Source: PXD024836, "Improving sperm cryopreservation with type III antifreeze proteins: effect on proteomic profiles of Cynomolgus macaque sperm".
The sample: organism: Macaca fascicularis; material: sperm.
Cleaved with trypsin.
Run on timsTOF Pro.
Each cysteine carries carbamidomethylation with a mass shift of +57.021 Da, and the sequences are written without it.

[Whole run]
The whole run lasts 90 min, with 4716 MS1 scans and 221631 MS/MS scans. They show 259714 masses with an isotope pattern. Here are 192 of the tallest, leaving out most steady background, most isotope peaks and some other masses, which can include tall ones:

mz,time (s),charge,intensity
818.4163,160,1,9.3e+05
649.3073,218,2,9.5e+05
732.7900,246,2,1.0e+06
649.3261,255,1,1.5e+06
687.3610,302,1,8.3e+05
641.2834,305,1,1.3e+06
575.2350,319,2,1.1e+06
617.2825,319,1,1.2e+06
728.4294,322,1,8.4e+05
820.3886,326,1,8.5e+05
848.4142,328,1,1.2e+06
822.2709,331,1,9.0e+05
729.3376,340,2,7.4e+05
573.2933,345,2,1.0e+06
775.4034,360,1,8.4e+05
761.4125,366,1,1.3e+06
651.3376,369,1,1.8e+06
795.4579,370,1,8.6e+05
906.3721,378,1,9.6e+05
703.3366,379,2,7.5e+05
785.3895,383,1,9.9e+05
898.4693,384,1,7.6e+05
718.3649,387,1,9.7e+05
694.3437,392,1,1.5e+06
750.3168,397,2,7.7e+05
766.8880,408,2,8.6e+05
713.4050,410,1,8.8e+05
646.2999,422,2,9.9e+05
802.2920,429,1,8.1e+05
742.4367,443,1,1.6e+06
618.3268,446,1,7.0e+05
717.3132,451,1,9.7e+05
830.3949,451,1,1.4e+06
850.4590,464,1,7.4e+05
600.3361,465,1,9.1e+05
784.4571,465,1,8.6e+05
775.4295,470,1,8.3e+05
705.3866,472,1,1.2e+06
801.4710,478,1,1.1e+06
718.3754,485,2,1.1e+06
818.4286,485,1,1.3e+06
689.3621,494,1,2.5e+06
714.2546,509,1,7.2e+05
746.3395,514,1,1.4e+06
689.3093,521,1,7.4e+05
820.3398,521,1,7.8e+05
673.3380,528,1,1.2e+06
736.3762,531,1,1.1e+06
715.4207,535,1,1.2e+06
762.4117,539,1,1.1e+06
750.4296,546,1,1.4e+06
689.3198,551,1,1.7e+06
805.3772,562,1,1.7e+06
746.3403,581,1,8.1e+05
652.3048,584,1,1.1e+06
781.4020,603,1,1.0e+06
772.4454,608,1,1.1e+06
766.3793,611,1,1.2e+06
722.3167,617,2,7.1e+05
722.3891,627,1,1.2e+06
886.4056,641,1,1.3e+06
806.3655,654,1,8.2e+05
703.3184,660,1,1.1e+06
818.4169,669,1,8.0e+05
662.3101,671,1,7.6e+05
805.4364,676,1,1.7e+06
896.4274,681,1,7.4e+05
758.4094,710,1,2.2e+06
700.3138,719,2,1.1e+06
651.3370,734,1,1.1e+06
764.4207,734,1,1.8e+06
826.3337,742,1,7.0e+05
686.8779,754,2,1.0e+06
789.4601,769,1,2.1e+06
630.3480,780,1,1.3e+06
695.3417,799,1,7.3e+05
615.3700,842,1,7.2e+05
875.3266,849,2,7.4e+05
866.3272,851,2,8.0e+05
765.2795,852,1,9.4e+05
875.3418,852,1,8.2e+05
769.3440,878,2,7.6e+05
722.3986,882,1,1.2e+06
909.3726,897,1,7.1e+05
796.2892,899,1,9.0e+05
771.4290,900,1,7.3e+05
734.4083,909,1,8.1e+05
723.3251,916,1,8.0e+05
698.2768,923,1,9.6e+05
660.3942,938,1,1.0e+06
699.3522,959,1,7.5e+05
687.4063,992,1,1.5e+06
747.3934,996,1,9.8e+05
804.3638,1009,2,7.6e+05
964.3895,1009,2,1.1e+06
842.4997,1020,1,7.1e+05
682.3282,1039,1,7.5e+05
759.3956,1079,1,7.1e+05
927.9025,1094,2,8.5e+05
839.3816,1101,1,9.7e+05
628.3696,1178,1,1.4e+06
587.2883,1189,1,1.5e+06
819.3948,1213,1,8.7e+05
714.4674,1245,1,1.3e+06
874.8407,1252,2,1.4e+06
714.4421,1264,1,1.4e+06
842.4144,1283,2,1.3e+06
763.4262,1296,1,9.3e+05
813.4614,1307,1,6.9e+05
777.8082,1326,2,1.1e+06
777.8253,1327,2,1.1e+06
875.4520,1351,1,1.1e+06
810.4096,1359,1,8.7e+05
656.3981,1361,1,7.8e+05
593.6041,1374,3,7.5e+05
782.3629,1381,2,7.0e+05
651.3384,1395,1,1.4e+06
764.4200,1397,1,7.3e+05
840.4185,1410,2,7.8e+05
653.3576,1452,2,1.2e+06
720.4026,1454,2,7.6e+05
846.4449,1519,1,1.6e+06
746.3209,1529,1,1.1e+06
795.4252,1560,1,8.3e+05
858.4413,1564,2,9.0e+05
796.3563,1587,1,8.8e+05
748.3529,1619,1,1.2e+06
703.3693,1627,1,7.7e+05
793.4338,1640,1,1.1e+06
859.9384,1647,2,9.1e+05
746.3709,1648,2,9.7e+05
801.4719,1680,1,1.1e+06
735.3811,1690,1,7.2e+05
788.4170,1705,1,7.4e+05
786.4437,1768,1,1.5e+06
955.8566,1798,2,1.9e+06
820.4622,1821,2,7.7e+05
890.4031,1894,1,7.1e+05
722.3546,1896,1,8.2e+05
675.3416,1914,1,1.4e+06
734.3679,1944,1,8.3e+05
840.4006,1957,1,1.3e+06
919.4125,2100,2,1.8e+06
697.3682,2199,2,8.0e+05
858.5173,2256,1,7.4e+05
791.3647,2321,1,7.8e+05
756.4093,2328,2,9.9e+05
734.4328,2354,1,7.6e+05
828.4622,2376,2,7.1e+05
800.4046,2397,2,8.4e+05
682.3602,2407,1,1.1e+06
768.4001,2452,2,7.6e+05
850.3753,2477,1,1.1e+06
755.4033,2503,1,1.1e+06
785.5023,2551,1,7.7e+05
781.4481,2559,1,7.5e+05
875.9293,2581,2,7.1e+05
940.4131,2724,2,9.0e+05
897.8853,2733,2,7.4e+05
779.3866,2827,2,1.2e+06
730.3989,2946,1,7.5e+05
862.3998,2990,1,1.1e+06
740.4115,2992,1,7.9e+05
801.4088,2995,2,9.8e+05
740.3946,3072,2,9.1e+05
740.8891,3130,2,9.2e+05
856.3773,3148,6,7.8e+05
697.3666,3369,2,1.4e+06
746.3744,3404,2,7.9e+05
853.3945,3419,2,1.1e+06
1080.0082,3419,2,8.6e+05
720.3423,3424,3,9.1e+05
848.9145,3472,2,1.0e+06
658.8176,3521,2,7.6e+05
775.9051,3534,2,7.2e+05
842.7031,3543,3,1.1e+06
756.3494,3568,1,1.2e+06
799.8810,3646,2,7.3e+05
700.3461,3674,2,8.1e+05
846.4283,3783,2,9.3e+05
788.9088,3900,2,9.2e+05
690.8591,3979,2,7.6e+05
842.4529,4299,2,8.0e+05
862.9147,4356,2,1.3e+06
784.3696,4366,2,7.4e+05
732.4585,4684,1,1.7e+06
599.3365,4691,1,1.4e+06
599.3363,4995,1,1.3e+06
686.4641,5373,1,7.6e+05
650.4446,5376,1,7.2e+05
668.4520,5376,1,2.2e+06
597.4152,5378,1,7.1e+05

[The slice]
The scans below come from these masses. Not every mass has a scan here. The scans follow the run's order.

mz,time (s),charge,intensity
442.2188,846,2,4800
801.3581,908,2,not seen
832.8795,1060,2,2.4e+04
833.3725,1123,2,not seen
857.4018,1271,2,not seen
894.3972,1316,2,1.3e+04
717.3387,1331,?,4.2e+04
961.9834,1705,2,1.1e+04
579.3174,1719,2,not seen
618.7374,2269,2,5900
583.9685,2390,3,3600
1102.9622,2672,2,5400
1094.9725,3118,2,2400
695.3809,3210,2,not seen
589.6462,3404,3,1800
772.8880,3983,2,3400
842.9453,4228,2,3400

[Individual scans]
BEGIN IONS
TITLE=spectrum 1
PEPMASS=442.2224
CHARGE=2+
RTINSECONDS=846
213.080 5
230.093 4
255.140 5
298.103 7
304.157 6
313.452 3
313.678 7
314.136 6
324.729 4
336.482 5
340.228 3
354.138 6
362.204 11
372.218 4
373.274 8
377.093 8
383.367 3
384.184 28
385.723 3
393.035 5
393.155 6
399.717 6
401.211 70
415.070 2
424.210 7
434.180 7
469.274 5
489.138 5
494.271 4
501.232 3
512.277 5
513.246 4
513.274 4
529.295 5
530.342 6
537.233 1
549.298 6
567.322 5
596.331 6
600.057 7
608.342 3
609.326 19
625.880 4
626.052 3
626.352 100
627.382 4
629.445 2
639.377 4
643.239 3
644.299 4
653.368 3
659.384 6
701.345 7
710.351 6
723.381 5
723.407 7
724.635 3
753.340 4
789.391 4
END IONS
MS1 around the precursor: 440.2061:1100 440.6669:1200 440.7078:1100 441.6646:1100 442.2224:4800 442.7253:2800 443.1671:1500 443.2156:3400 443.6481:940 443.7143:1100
Candidates, best first:
1. CPPKPER	95%
Peaks accounted for:
  304.16 y2
  401.21 y3
  529.30 y4
  626.35 y5
  313.68 y5^2
  723.41 y6
  362.20 y6^2
  384.18 y3-NH3
  512.28 y4-NH3
  608.34 y5-H2O
  609.33 y5-NH3
  230.09 a2
  549.30 internal-PPKPE

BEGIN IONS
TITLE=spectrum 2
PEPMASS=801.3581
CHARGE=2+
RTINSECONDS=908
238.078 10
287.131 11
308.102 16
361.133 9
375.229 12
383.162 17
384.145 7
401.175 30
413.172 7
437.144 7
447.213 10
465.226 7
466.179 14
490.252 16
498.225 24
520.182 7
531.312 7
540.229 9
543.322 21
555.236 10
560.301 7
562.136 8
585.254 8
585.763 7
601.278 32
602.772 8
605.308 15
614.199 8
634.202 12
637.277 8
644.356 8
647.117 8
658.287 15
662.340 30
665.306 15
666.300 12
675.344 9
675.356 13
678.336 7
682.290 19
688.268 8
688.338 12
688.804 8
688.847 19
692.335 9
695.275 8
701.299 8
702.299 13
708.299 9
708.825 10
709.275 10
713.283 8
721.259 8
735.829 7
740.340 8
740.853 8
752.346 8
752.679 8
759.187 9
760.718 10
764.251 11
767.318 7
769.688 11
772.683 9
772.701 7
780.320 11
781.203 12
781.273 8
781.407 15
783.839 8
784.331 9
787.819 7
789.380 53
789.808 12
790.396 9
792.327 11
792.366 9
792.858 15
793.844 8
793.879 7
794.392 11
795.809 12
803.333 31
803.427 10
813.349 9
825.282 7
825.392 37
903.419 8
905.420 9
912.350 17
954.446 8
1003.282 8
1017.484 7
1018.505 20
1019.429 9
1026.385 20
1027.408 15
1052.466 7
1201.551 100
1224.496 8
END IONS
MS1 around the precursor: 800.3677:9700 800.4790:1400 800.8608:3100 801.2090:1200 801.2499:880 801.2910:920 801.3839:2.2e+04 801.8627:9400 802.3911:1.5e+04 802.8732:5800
Candidates, best first:
1. NASQPSNNPAMDSLR	99%
Peaks accounted for:
  375.23 y3
  490.25 y4
  692.34 y6
  789.38 y7
  903.42 y8
  1017.48 y9
  1201.55 y11
  601.28 y11^2
  665.31 y12^2
  708.83 y13^2
  401.18 b4
  498.23 b5
  585.25 b6
  813.35 b8
  735.83 y14-NH3^2
  383.16 b4-H2O
  384.15 b4-NH3
  682.29 b7-NH3
  792.37 p-H2O^2
  792.86 p-NH3^2
  287.13 internal-ASQ
  413.17 internal-PSNN

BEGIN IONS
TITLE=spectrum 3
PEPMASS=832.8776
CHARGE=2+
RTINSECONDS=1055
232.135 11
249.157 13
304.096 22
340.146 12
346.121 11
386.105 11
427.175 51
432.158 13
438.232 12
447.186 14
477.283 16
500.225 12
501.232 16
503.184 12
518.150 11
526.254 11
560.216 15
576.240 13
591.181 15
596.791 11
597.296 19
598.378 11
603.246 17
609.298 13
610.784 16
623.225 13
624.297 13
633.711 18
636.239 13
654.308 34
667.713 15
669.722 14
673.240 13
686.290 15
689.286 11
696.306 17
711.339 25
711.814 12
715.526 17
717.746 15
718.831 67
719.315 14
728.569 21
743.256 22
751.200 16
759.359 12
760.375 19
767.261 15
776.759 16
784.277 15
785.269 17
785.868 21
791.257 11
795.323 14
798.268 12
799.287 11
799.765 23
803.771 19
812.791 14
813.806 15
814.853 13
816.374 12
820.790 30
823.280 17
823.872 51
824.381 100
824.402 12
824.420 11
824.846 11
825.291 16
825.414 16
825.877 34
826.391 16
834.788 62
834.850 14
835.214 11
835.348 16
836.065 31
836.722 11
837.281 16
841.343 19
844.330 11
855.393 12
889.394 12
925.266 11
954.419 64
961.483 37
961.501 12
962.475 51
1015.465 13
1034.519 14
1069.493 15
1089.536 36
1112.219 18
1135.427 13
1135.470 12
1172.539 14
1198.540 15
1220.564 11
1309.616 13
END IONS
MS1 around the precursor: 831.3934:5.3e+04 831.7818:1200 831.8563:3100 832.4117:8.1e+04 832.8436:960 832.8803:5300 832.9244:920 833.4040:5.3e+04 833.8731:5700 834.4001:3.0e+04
Candidates, best first:
1. EVESMGAHLNAYSTR	99%
Peaks accounted for:
  526.25 y4
  597.30 y5
  711.34 y6
  824.42 y7
  961.48 y8
  1089.54 y10
  1220.56 y11
  610.78 y11^2
  654.31 y12^2
  718.83 y13^2
  576.24 b5
  841.34 b8
  954.42 b9
  759.36 y14-H2O^2
  340.15 b3-H2O
  427.18 b4-H2O
  686.29 b7-H2O
  823.87 p-H2O^2
  824.38 p-NH3^2
  447.19 internal-VESM

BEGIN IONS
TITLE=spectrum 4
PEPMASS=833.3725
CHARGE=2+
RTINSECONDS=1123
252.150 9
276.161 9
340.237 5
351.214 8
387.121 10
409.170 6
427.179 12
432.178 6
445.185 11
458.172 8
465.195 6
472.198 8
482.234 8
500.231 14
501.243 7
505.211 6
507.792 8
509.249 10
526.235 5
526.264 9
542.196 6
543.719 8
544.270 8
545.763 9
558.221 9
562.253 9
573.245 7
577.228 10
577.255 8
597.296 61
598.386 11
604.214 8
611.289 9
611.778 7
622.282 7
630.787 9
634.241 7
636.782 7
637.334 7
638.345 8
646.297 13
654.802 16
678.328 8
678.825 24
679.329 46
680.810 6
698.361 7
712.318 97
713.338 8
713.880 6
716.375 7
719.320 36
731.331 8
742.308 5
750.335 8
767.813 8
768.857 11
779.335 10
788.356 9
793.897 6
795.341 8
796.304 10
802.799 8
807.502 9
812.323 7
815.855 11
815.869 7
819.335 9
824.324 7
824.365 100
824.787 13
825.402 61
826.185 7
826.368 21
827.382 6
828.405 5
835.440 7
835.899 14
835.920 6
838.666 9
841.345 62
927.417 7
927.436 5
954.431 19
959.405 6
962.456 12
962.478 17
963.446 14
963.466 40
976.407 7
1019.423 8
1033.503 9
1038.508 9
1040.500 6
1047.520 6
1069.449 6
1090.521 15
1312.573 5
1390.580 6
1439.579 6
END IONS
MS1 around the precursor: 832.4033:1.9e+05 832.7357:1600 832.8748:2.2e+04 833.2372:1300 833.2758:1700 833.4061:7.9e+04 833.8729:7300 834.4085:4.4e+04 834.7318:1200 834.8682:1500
Relative to scan 3, the neutral mass is about 0.99 Da heavier. Recurring here: that scan's b8, b9, y4 and y5. Moved by the same mass, divided by the ion's charge: that scan's y6 to 712.32, y7 to 825.40, y8 to 962.48, y10 to 1090.52, y11^2 to 611.29.
Candidates, best first:
1. EVESMGAHLN(+0.98)AYSTR	99%
Peaks accounted for:
  276.16 y2
  526.26 y4
  597.30 y5
  712.32 y6
  825.40 y7
  962.48 y8
  1033.50 y9
  1090.52 y10
  545.76 y10^2
  611.29 y11^2
  654.80 y12^2
  719.32 y13^2
  768.86 y14^2
  445.19 b4
  841.35 b8
  954.43 b9
  1069.45 b10
  1390.58 b13
  646.30 y12-NH3^2
  427.18 b4-H2O
  558.22 b5-H2O
  526.24 b10-H2O^2
  824.37 p-H2O^2

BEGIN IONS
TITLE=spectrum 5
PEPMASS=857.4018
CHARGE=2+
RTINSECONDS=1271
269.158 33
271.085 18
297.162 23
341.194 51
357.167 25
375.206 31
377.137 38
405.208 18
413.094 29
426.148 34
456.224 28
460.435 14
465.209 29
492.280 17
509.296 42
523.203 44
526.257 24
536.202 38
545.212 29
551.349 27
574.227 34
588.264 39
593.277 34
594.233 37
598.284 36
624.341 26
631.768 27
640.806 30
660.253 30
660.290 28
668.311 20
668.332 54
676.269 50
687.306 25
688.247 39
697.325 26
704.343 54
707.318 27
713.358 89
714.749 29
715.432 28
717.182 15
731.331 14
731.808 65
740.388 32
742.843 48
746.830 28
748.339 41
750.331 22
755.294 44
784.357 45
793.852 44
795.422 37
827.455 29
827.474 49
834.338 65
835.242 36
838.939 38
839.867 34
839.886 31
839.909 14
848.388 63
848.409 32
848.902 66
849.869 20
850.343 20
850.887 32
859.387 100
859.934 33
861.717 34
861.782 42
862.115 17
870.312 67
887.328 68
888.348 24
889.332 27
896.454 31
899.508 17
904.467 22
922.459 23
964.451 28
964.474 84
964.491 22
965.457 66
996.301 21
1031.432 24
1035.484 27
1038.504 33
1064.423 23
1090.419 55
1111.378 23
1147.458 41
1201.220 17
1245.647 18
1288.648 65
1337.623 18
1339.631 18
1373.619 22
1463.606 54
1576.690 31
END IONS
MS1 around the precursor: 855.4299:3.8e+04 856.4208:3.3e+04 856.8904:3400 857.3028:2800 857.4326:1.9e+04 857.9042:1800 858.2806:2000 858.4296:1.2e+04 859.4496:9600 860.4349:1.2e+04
Candidates, best first:
1. CQHDFQAPYLLHGK	98%
Peaks accounted for:
  341.19 y3
  827.47 y7
  1288.65 y11
  713.36 y12^2
  426.15 b3
  688.25 b5
  887.33 b7
  1147.46 b9
  574.23 b9^2
  1373.62 b11
  687.31 b11^2
  784.36 b13^2
  704.34 y12-H2O^2
  271.09 b2-H2O
  870.31 b7-NH3
  746.83 b12-H2O^2
  660.25 a5
  848.41 p-H2O^2
  848.90 p-NH3^2
  624.34 internal-PYLLH

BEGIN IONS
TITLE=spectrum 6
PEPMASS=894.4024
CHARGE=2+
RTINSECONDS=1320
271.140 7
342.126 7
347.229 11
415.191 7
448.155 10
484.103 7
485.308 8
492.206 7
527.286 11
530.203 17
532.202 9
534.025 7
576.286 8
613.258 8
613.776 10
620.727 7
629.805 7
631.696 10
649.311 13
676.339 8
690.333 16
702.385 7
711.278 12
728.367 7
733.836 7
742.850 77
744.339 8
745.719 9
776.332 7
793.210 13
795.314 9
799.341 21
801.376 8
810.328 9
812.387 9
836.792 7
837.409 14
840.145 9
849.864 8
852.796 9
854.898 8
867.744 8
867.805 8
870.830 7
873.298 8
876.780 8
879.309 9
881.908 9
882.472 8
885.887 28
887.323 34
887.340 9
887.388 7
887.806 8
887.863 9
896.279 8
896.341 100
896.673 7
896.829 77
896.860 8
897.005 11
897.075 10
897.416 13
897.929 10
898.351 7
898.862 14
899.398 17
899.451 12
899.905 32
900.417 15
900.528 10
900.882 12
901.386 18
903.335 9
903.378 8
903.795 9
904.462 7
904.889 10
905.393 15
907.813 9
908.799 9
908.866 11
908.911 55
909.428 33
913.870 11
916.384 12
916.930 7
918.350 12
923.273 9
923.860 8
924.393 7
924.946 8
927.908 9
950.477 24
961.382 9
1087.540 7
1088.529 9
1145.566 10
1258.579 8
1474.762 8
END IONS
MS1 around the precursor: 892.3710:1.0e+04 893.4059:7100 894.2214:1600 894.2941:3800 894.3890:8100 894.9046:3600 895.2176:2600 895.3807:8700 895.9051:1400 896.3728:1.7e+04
Candidates, best first:
1. STDPENGHLFNCIQR	90%
Peaks accounted for:
  576.29 y4
  690.33 y5
  837.41 y6
  950.48 y7
  1087.54 y8
  1258.58 y10
  629.81 y10^2
  742.85 y12^2
  530.20 b5
  733.84 y12-H2O^2
  885.89 p-NH3^2

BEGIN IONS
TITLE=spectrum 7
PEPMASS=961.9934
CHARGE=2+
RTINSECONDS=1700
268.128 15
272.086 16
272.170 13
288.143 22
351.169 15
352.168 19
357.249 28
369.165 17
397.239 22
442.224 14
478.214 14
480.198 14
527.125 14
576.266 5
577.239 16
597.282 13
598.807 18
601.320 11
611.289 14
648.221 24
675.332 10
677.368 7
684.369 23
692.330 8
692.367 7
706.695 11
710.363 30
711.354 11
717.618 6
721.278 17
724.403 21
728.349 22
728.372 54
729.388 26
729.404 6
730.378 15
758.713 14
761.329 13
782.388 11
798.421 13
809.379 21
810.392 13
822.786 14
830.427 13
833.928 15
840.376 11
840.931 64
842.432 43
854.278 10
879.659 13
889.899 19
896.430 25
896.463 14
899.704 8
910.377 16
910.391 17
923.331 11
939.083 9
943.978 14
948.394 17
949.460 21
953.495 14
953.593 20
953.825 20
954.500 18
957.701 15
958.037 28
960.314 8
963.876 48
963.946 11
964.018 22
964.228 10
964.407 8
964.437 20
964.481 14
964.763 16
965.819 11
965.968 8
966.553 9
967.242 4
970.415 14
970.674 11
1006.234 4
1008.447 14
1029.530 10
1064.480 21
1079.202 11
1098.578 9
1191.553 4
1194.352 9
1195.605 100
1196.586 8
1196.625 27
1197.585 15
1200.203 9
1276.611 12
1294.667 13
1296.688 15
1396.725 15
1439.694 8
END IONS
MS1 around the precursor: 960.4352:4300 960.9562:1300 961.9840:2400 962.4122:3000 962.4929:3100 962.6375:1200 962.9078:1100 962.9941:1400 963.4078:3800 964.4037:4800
Candidates, best first:
1. IEPSTTVPAQTPWDKPR	90%
Peaks accounted for:
  272.17 y2
  798.42 y6
  1098.58 y9
  1195.61 y10
  1294.67 y11
  840.93 y15^2
  728.37 b7
  896.46 b9
  896.43 y16-H2O^2
  611.29 b6-H2O
  710.36 b7-H2O
  953.50 p-NH3^2

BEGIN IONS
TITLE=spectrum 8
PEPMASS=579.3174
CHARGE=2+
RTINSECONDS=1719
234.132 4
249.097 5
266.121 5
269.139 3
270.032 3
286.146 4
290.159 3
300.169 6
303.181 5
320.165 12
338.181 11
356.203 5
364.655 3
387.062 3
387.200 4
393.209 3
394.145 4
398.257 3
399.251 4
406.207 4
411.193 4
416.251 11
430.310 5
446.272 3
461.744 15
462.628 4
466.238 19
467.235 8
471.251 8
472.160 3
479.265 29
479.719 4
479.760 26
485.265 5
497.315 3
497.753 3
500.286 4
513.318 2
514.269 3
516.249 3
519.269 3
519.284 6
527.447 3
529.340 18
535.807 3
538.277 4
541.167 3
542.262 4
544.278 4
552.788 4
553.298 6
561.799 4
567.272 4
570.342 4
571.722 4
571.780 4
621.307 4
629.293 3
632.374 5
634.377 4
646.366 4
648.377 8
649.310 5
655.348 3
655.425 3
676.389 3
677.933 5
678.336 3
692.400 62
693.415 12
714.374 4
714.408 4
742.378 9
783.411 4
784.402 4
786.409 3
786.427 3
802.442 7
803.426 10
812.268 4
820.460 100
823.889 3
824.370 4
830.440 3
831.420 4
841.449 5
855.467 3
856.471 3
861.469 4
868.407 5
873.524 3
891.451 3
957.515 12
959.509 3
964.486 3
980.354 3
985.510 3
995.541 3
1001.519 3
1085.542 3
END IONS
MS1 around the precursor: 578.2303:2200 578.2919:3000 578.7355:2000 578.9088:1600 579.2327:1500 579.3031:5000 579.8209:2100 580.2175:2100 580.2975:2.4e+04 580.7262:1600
Candidates, best first:
1. SIHQYLLQR	99%
Peaks accounted for:
  303.18 y2
  416.25 y3
  529.34 y4
  692.40 y5
  820.46 y6
  957.52 y7
  479.27 y7^2
  535.81 y8^2
  338.18 b3
  466.24 b4
  629.29 b5
  742.38 b6
  855.47 b7
  286.15 y2-NH3
  803.43 y6-NH3
  320.17 b3-H2O
  266.12 internal-HQ
  856.47 b7 13C

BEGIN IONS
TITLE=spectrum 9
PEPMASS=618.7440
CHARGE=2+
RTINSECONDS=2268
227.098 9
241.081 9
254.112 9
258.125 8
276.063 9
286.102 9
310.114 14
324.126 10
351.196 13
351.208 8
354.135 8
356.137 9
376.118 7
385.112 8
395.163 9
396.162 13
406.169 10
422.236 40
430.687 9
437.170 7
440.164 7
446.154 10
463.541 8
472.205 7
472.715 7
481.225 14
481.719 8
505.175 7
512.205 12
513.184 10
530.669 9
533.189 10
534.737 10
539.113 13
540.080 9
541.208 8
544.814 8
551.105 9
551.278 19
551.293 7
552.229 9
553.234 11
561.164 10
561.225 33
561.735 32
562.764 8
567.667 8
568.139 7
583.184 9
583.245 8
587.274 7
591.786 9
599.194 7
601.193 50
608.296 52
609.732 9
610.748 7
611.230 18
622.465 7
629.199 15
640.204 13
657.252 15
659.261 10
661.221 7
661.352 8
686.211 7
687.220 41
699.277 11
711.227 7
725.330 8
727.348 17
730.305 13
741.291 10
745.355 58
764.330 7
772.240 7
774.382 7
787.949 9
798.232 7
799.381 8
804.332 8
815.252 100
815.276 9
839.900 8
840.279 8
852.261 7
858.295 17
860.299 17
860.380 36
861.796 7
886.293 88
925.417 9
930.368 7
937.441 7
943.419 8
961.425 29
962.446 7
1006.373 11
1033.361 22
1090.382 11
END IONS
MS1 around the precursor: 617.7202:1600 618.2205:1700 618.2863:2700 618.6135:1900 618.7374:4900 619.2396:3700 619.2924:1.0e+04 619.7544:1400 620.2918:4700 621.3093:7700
Candidates, best first:
1. DCTDHGEAFGK	99%
Peaks accounted for:
  351.21 y3
  422.24 y4
  551.28 y5
  608.30 y6
  745.36 y7
  860.38 y8
  430.69 y8^2
  961.43 y9
  481.23 y9^2
  561.23 y10^2
  276.06 b2
  629.20 b5
  686.21 b6
  815.25 b7
  886.29 b8
  1033.36 b9
  1090.38 b10
  727.35 y7-H2O
  943.42 y9-H2O
  472.21 y9-H2O^2
  472.72 y9-NH3^2
  552.23 y10-H2O^2
  858.30 a8
  609.73 p-H2O^2
  310.11 internal-DHG
  324.13 internal-HGE
  395.16 internal-HGEA

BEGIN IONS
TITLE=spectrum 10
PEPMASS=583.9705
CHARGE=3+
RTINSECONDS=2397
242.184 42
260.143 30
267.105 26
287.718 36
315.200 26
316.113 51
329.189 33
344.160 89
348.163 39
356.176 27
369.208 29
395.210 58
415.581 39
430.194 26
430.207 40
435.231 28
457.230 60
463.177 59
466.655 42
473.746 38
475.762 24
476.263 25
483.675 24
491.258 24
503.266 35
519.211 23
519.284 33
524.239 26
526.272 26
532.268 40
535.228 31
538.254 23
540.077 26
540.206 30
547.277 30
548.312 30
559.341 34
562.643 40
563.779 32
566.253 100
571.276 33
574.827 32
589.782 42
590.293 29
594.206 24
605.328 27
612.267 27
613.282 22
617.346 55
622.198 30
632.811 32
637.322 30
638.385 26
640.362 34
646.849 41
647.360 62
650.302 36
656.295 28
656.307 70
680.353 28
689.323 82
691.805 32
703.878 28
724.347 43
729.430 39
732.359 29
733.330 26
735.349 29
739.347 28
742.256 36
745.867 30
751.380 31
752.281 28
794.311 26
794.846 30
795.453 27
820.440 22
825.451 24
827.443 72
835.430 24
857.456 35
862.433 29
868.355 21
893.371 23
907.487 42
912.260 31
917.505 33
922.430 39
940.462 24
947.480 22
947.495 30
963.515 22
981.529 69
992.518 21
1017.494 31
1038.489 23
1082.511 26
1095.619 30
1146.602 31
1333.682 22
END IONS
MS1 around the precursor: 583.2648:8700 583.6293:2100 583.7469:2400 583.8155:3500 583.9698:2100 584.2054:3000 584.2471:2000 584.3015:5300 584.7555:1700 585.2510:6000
Candidates, best first:
1. PM(+15.99)VNPTLGVHEADLLK	60%
Peaks accounted for:
  559.34 y5
  825.45 y7
  981.53 y9
  646.85 y12^2
  703.88 y13^2
  344.16 b3
  656.31 b6
  689.32 b13^2
  745.87 b14^2
  242.18 y2-H2O
  907.49 y8-NH3
  963.52 y9-H2O
  491.26 b5-CH4SO
  751.38 b7-H2O
  562.64 p-CH4SO^3

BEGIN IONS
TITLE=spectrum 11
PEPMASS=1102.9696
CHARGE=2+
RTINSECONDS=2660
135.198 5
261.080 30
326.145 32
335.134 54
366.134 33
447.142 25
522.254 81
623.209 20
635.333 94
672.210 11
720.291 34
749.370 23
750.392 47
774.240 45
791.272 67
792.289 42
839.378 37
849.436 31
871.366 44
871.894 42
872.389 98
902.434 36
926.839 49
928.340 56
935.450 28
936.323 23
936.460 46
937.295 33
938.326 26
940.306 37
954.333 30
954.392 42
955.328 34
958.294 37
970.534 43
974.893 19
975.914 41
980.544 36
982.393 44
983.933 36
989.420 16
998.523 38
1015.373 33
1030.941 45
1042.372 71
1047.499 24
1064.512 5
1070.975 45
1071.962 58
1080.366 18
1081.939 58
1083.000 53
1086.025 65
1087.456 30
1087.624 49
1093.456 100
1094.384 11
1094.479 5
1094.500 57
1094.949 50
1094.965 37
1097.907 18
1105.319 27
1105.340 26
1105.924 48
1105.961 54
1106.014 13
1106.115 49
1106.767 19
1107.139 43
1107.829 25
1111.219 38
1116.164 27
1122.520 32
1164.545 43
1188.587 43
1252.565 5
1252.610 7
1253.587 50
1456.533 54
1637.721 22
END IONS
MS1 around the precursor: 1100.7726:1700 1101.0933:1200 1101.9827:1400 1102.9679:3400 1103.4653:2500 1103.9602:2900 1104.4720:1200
Candidates, best first:
1. GYNEPDDYSTQWNLVM(+15.99)EK	90%
Peaks accounted for:
  522.25 y4
  635.33 y5
  749.37 y6
  935.45 y7
  1164.55 y9
  791.27 b7
  954.33 b8
  1456.53 b12
  447.14 b4-NH3
  774.24 b7-NH3
  936.32 b8-H2O
  955.33 b8 13C

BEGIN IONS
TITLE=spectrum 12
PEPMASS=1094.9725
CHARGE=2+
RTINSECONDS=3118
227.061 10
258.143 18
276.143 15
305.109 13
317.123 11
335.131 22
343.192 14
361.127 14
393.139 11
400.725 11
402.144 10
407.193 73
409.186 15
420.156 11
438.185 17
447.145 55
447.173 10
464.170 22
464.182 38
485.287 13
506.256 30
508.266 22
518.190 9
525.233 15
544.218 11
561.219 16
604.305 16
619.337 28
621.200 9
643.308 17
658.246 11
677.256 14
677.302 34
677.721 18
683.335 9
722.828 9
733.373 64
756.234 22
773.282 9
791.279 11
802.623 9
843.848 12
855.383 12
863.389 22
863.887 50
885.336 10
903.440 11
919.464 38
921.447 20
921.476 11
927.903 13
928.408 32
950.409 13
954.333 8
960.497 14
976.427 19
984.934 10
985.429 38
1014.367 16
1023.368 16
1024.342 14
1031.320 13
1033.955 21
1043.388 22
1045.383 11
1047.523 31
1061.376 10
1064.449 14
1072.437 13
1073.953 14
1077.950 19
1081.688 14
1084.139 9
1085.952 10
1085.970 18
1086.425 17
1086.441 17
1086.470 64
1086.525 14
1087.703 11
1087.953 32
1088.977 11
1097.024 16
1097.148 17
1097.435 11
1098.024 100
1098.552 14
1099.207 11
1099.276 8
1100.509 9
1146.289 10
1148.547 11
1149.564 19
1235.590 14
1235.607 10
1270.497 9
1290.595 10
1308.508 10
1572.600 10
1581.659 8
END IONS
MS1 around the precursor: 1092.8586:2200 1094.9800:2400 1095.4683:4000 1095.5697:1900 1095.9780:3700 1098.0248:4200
Compared with scan 11, the neutral mass is about 15.99 Da lighter. The peaks in common include that scan's b7 and b8. Shifted by that mass: scan 11's y4 to 506.26, y5 to 619.34, y6 to 733.37, y7 to 919.46, y9 to 1148.55.
Candidates, best first:
1. GYNEPDDYSTQWNLVMEK	99%
Peaks accounted for:
  407.19 y3
  506.26 y4
  619.34 y5
  733.37 y6
  919.46 y7
  1047.52 y8
  1148.55 y9
  1235.61 y10
  863.39 y14^2
  927.90 y15^2
  984.93 y16^2
  335.13 b3
  464.18 b4
  561.22 b5
  791.28 b7
  954.33 b8
  1270.50 b11
  258.14 y2-H2O
  976.43 y16-NH3^2
  317.12 b3-H2O
  447.15 b4-NH3
  658.25 b6-H2O
  773.28 b7-H2O
  1023.37 b9-H2O
  1024.34 b9-NH3
  1085.97 p-H2O^2
  1086.47 p-NH3^2

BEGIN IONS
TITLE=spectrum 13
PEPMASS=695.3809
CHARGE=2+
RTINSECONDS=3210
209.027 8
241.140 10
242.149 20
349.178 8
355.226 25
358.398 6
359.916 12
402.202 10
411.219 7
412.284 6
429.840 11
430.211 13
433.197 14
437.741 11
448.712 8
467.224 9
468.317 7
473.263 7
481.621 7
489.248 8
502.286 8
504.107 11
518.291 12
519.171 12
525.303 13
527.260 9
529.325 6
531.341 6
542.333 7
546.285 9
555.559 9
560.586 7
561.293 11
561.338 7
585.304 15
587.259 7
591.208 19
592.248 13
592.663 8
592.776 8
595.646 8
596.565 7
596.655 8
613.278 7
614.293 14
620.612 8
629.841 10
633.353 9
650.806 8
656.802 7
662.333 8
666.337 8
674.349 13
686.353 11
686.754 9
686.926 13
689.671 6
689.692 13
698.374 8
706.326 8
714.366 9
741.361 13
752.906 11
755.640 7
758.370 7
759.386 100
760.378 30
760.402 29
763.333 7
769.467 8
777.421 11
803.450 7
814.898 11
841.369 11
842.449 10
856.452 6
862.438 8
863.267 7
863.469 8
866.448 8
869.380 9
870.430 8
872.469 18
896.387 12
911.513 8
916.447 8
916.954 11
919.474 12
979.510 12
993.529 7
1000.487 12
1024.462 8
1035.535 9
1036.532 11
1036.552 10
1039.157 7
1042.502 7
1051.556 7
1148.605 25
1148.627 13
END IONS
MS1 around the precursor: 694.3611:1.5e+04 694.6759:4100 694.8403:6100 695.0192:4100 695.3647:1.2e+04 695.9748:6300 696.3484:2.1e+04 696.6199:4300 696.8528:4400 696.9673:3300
Candidates, best first:
1. LQLYLPTVATDR	90%
Peaks accounted for:
  561.29 y5
  662.33 y6
  759.39 y7
  872.47 y8
  1035.54 y9
  1148.63 y10
  242.15 b2
  355.23 b3
  518.29 b4
  629.84 y11-H2O^2
  911.51 b8-NH3
  1036.53 y9 13C

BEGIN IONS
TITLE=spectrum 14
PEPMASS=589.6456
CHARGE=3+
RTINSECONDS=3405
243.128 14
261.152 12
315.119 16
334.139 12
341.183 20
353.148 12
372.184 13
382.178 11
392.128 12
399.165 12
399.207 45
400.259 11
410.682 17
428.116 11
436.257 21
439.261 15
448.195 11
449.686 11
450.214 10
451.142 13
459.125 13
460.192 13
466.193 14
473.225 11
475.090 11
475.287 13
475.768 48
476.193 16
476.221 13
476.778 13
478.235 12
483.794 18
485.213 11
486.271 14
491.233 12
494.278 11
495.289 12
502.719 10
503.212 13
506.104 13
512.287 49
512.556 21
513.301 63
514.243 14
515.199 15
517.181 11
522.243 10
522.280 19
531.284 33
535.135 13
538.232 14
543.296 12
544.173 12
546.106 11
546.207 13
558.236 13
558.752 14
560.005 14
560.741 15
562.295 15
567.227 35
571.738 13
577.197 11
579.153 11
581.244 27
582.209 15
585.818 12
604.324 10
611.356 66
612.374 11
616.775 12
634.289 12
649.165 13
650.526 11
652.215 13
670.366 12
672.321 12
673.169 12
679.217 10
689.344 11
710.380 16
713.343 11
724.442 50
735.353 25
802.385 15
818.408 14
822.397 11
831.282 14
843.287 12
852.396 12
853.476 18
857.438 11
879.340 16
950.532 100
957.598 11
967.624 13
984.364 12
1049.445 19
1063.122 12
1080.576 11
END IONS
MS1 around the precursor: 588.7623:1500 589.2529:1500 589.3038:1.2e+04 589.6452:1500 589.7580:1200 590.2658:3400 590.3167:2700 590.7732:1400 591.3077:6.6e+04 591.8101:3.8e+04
Candidates, best first:
1. GEQLFLEPELVISHR	99%
Peaks accounted for:
  399.21 y3
  512.29 y4
  611.36 y5
  724.44 y6
  853.48 y7
  950.53 y8
  475.77 y8^2
  670.37 y11^2
  382.18 y3-NH3
  494.28 y4-H2O
  531.28 y9-H2O^2

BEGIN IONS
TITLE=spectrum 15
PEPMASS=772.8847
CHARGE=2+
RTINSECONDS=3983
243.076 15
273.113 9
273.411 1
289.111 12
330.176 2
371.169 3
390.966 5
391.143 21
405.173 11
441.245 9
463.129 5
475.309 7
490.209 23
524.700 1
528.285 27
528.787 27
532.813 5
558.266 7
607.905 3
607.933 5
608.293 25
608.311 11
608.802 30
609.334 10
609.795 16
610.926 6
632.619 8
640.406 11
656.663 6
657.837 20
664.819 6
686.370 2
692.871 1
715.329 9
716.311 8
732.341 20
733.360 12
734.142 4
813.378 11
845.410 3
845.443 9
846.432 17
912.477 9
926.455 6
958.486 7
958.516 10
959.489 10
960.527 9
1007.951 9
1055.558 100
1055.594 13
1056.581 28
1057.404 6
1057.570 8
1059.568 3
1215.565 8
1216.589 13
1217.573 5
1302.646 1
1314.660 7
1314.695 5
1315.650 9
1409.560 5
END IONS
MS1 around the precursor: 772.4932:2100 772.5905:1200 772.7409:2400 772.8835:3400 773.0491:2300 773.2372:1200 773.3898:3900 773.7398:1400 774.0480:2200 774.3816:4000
Candidates, best first:
1. MVVCPLIDVIDDR	99%
Peaks accounted for:
  405.17 y3
  732.34 y6
  845.44 y7
  958.52 y8
  1055.56 y9
  528.29 y9^2
  608.31 y10^2
  1314.66 y11
  657.84 y11^2
  330.18 b3
  490.21 b4
  273.11 y2-NH3
  715.33 y6-NH3
  371.17 internal-CPL
  528.79 y9^2 13C

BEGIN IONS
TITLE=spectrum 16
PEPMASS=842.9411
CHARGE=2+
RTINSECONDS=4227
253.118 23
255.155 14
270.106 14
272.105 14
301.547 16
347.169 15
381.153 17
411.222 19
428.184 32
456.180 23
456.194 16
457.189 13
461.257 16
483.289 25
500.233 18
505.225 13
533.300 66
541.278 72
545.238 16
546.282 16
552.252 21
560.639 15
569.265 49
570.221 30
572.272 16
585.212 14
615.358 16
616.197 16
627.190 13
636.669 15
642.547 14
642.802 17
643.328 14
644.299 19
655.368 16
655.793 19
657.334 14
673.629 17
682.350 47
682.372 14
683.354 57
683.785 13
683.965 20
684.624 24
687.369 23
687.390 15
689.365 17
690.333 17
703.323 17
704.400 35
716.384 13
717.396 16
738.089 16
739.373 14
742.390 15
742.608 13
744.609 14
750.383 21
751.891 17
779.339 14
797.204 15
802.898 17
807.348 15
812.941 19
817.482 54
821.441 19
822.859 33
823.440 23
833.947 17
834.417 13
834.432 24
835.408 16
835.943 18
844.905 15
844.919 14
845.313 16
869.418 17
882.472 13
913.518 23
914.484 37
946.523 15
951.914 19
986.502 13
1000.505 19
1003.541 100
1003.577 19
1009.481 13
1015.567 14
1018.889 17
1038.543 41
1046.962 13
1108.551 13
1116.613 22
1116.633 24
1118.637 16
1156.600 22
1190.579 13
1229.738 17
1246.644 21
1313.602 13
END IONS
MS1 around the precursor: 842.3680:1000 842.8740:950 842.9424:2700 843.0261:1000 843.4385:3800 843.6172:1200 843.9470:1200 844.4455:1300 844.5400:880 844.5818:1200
Candidates, best first:
1. GPDWILGEIK(+43.01)TSGLR	90%
Peaks accounted for:
  533.30 y5
  704.40 y6
  817.48 y7
  946.52 y8
  1003.54 y9
  1116.63 y10
  615.36 y11^2
  270.11 b3
  456.18 b4
  569.27 b5
  682.35 b6
  739.37 b7
  687.37 y6-NH3
  833.95 p-H2O^2
  834.43 p-NH3^2

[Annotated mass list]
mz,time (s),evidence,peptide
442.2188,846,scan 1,CPPKPER
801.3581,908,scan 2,NASQPSNNPAMDSLR
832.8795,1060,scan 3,EVESMGAHLNAYSTR
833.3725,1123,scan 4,EVESMGAHLN(+0.98)AYSTR
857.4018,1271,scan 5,CQHDFQAPYLLHGK
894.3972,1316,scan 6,STDPENGHLFNCIQR
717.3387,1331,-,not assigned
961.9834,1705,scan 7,IEPSTTVPAQTPWDKPR
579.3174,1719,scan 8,SIHQYLLQR
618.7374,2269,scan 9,DCTDHGEAFGK
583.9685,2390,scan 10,PM(+15.99)VNPTLGVHEADLLK (uncertain)
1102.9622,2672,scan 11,GYNEPDDYSTQWNLVM(+15.99)EK
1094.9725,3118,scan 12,GYNEPDDYSTQWNLVMEK
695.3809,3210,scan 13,LQLYLPTVATDR
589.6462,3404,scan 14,GEQLFLEPELVISHR
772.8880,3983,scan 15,MVVCPLIDVIDDR
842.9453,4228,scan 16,GPDWILGEIK(+43.01)TSGLR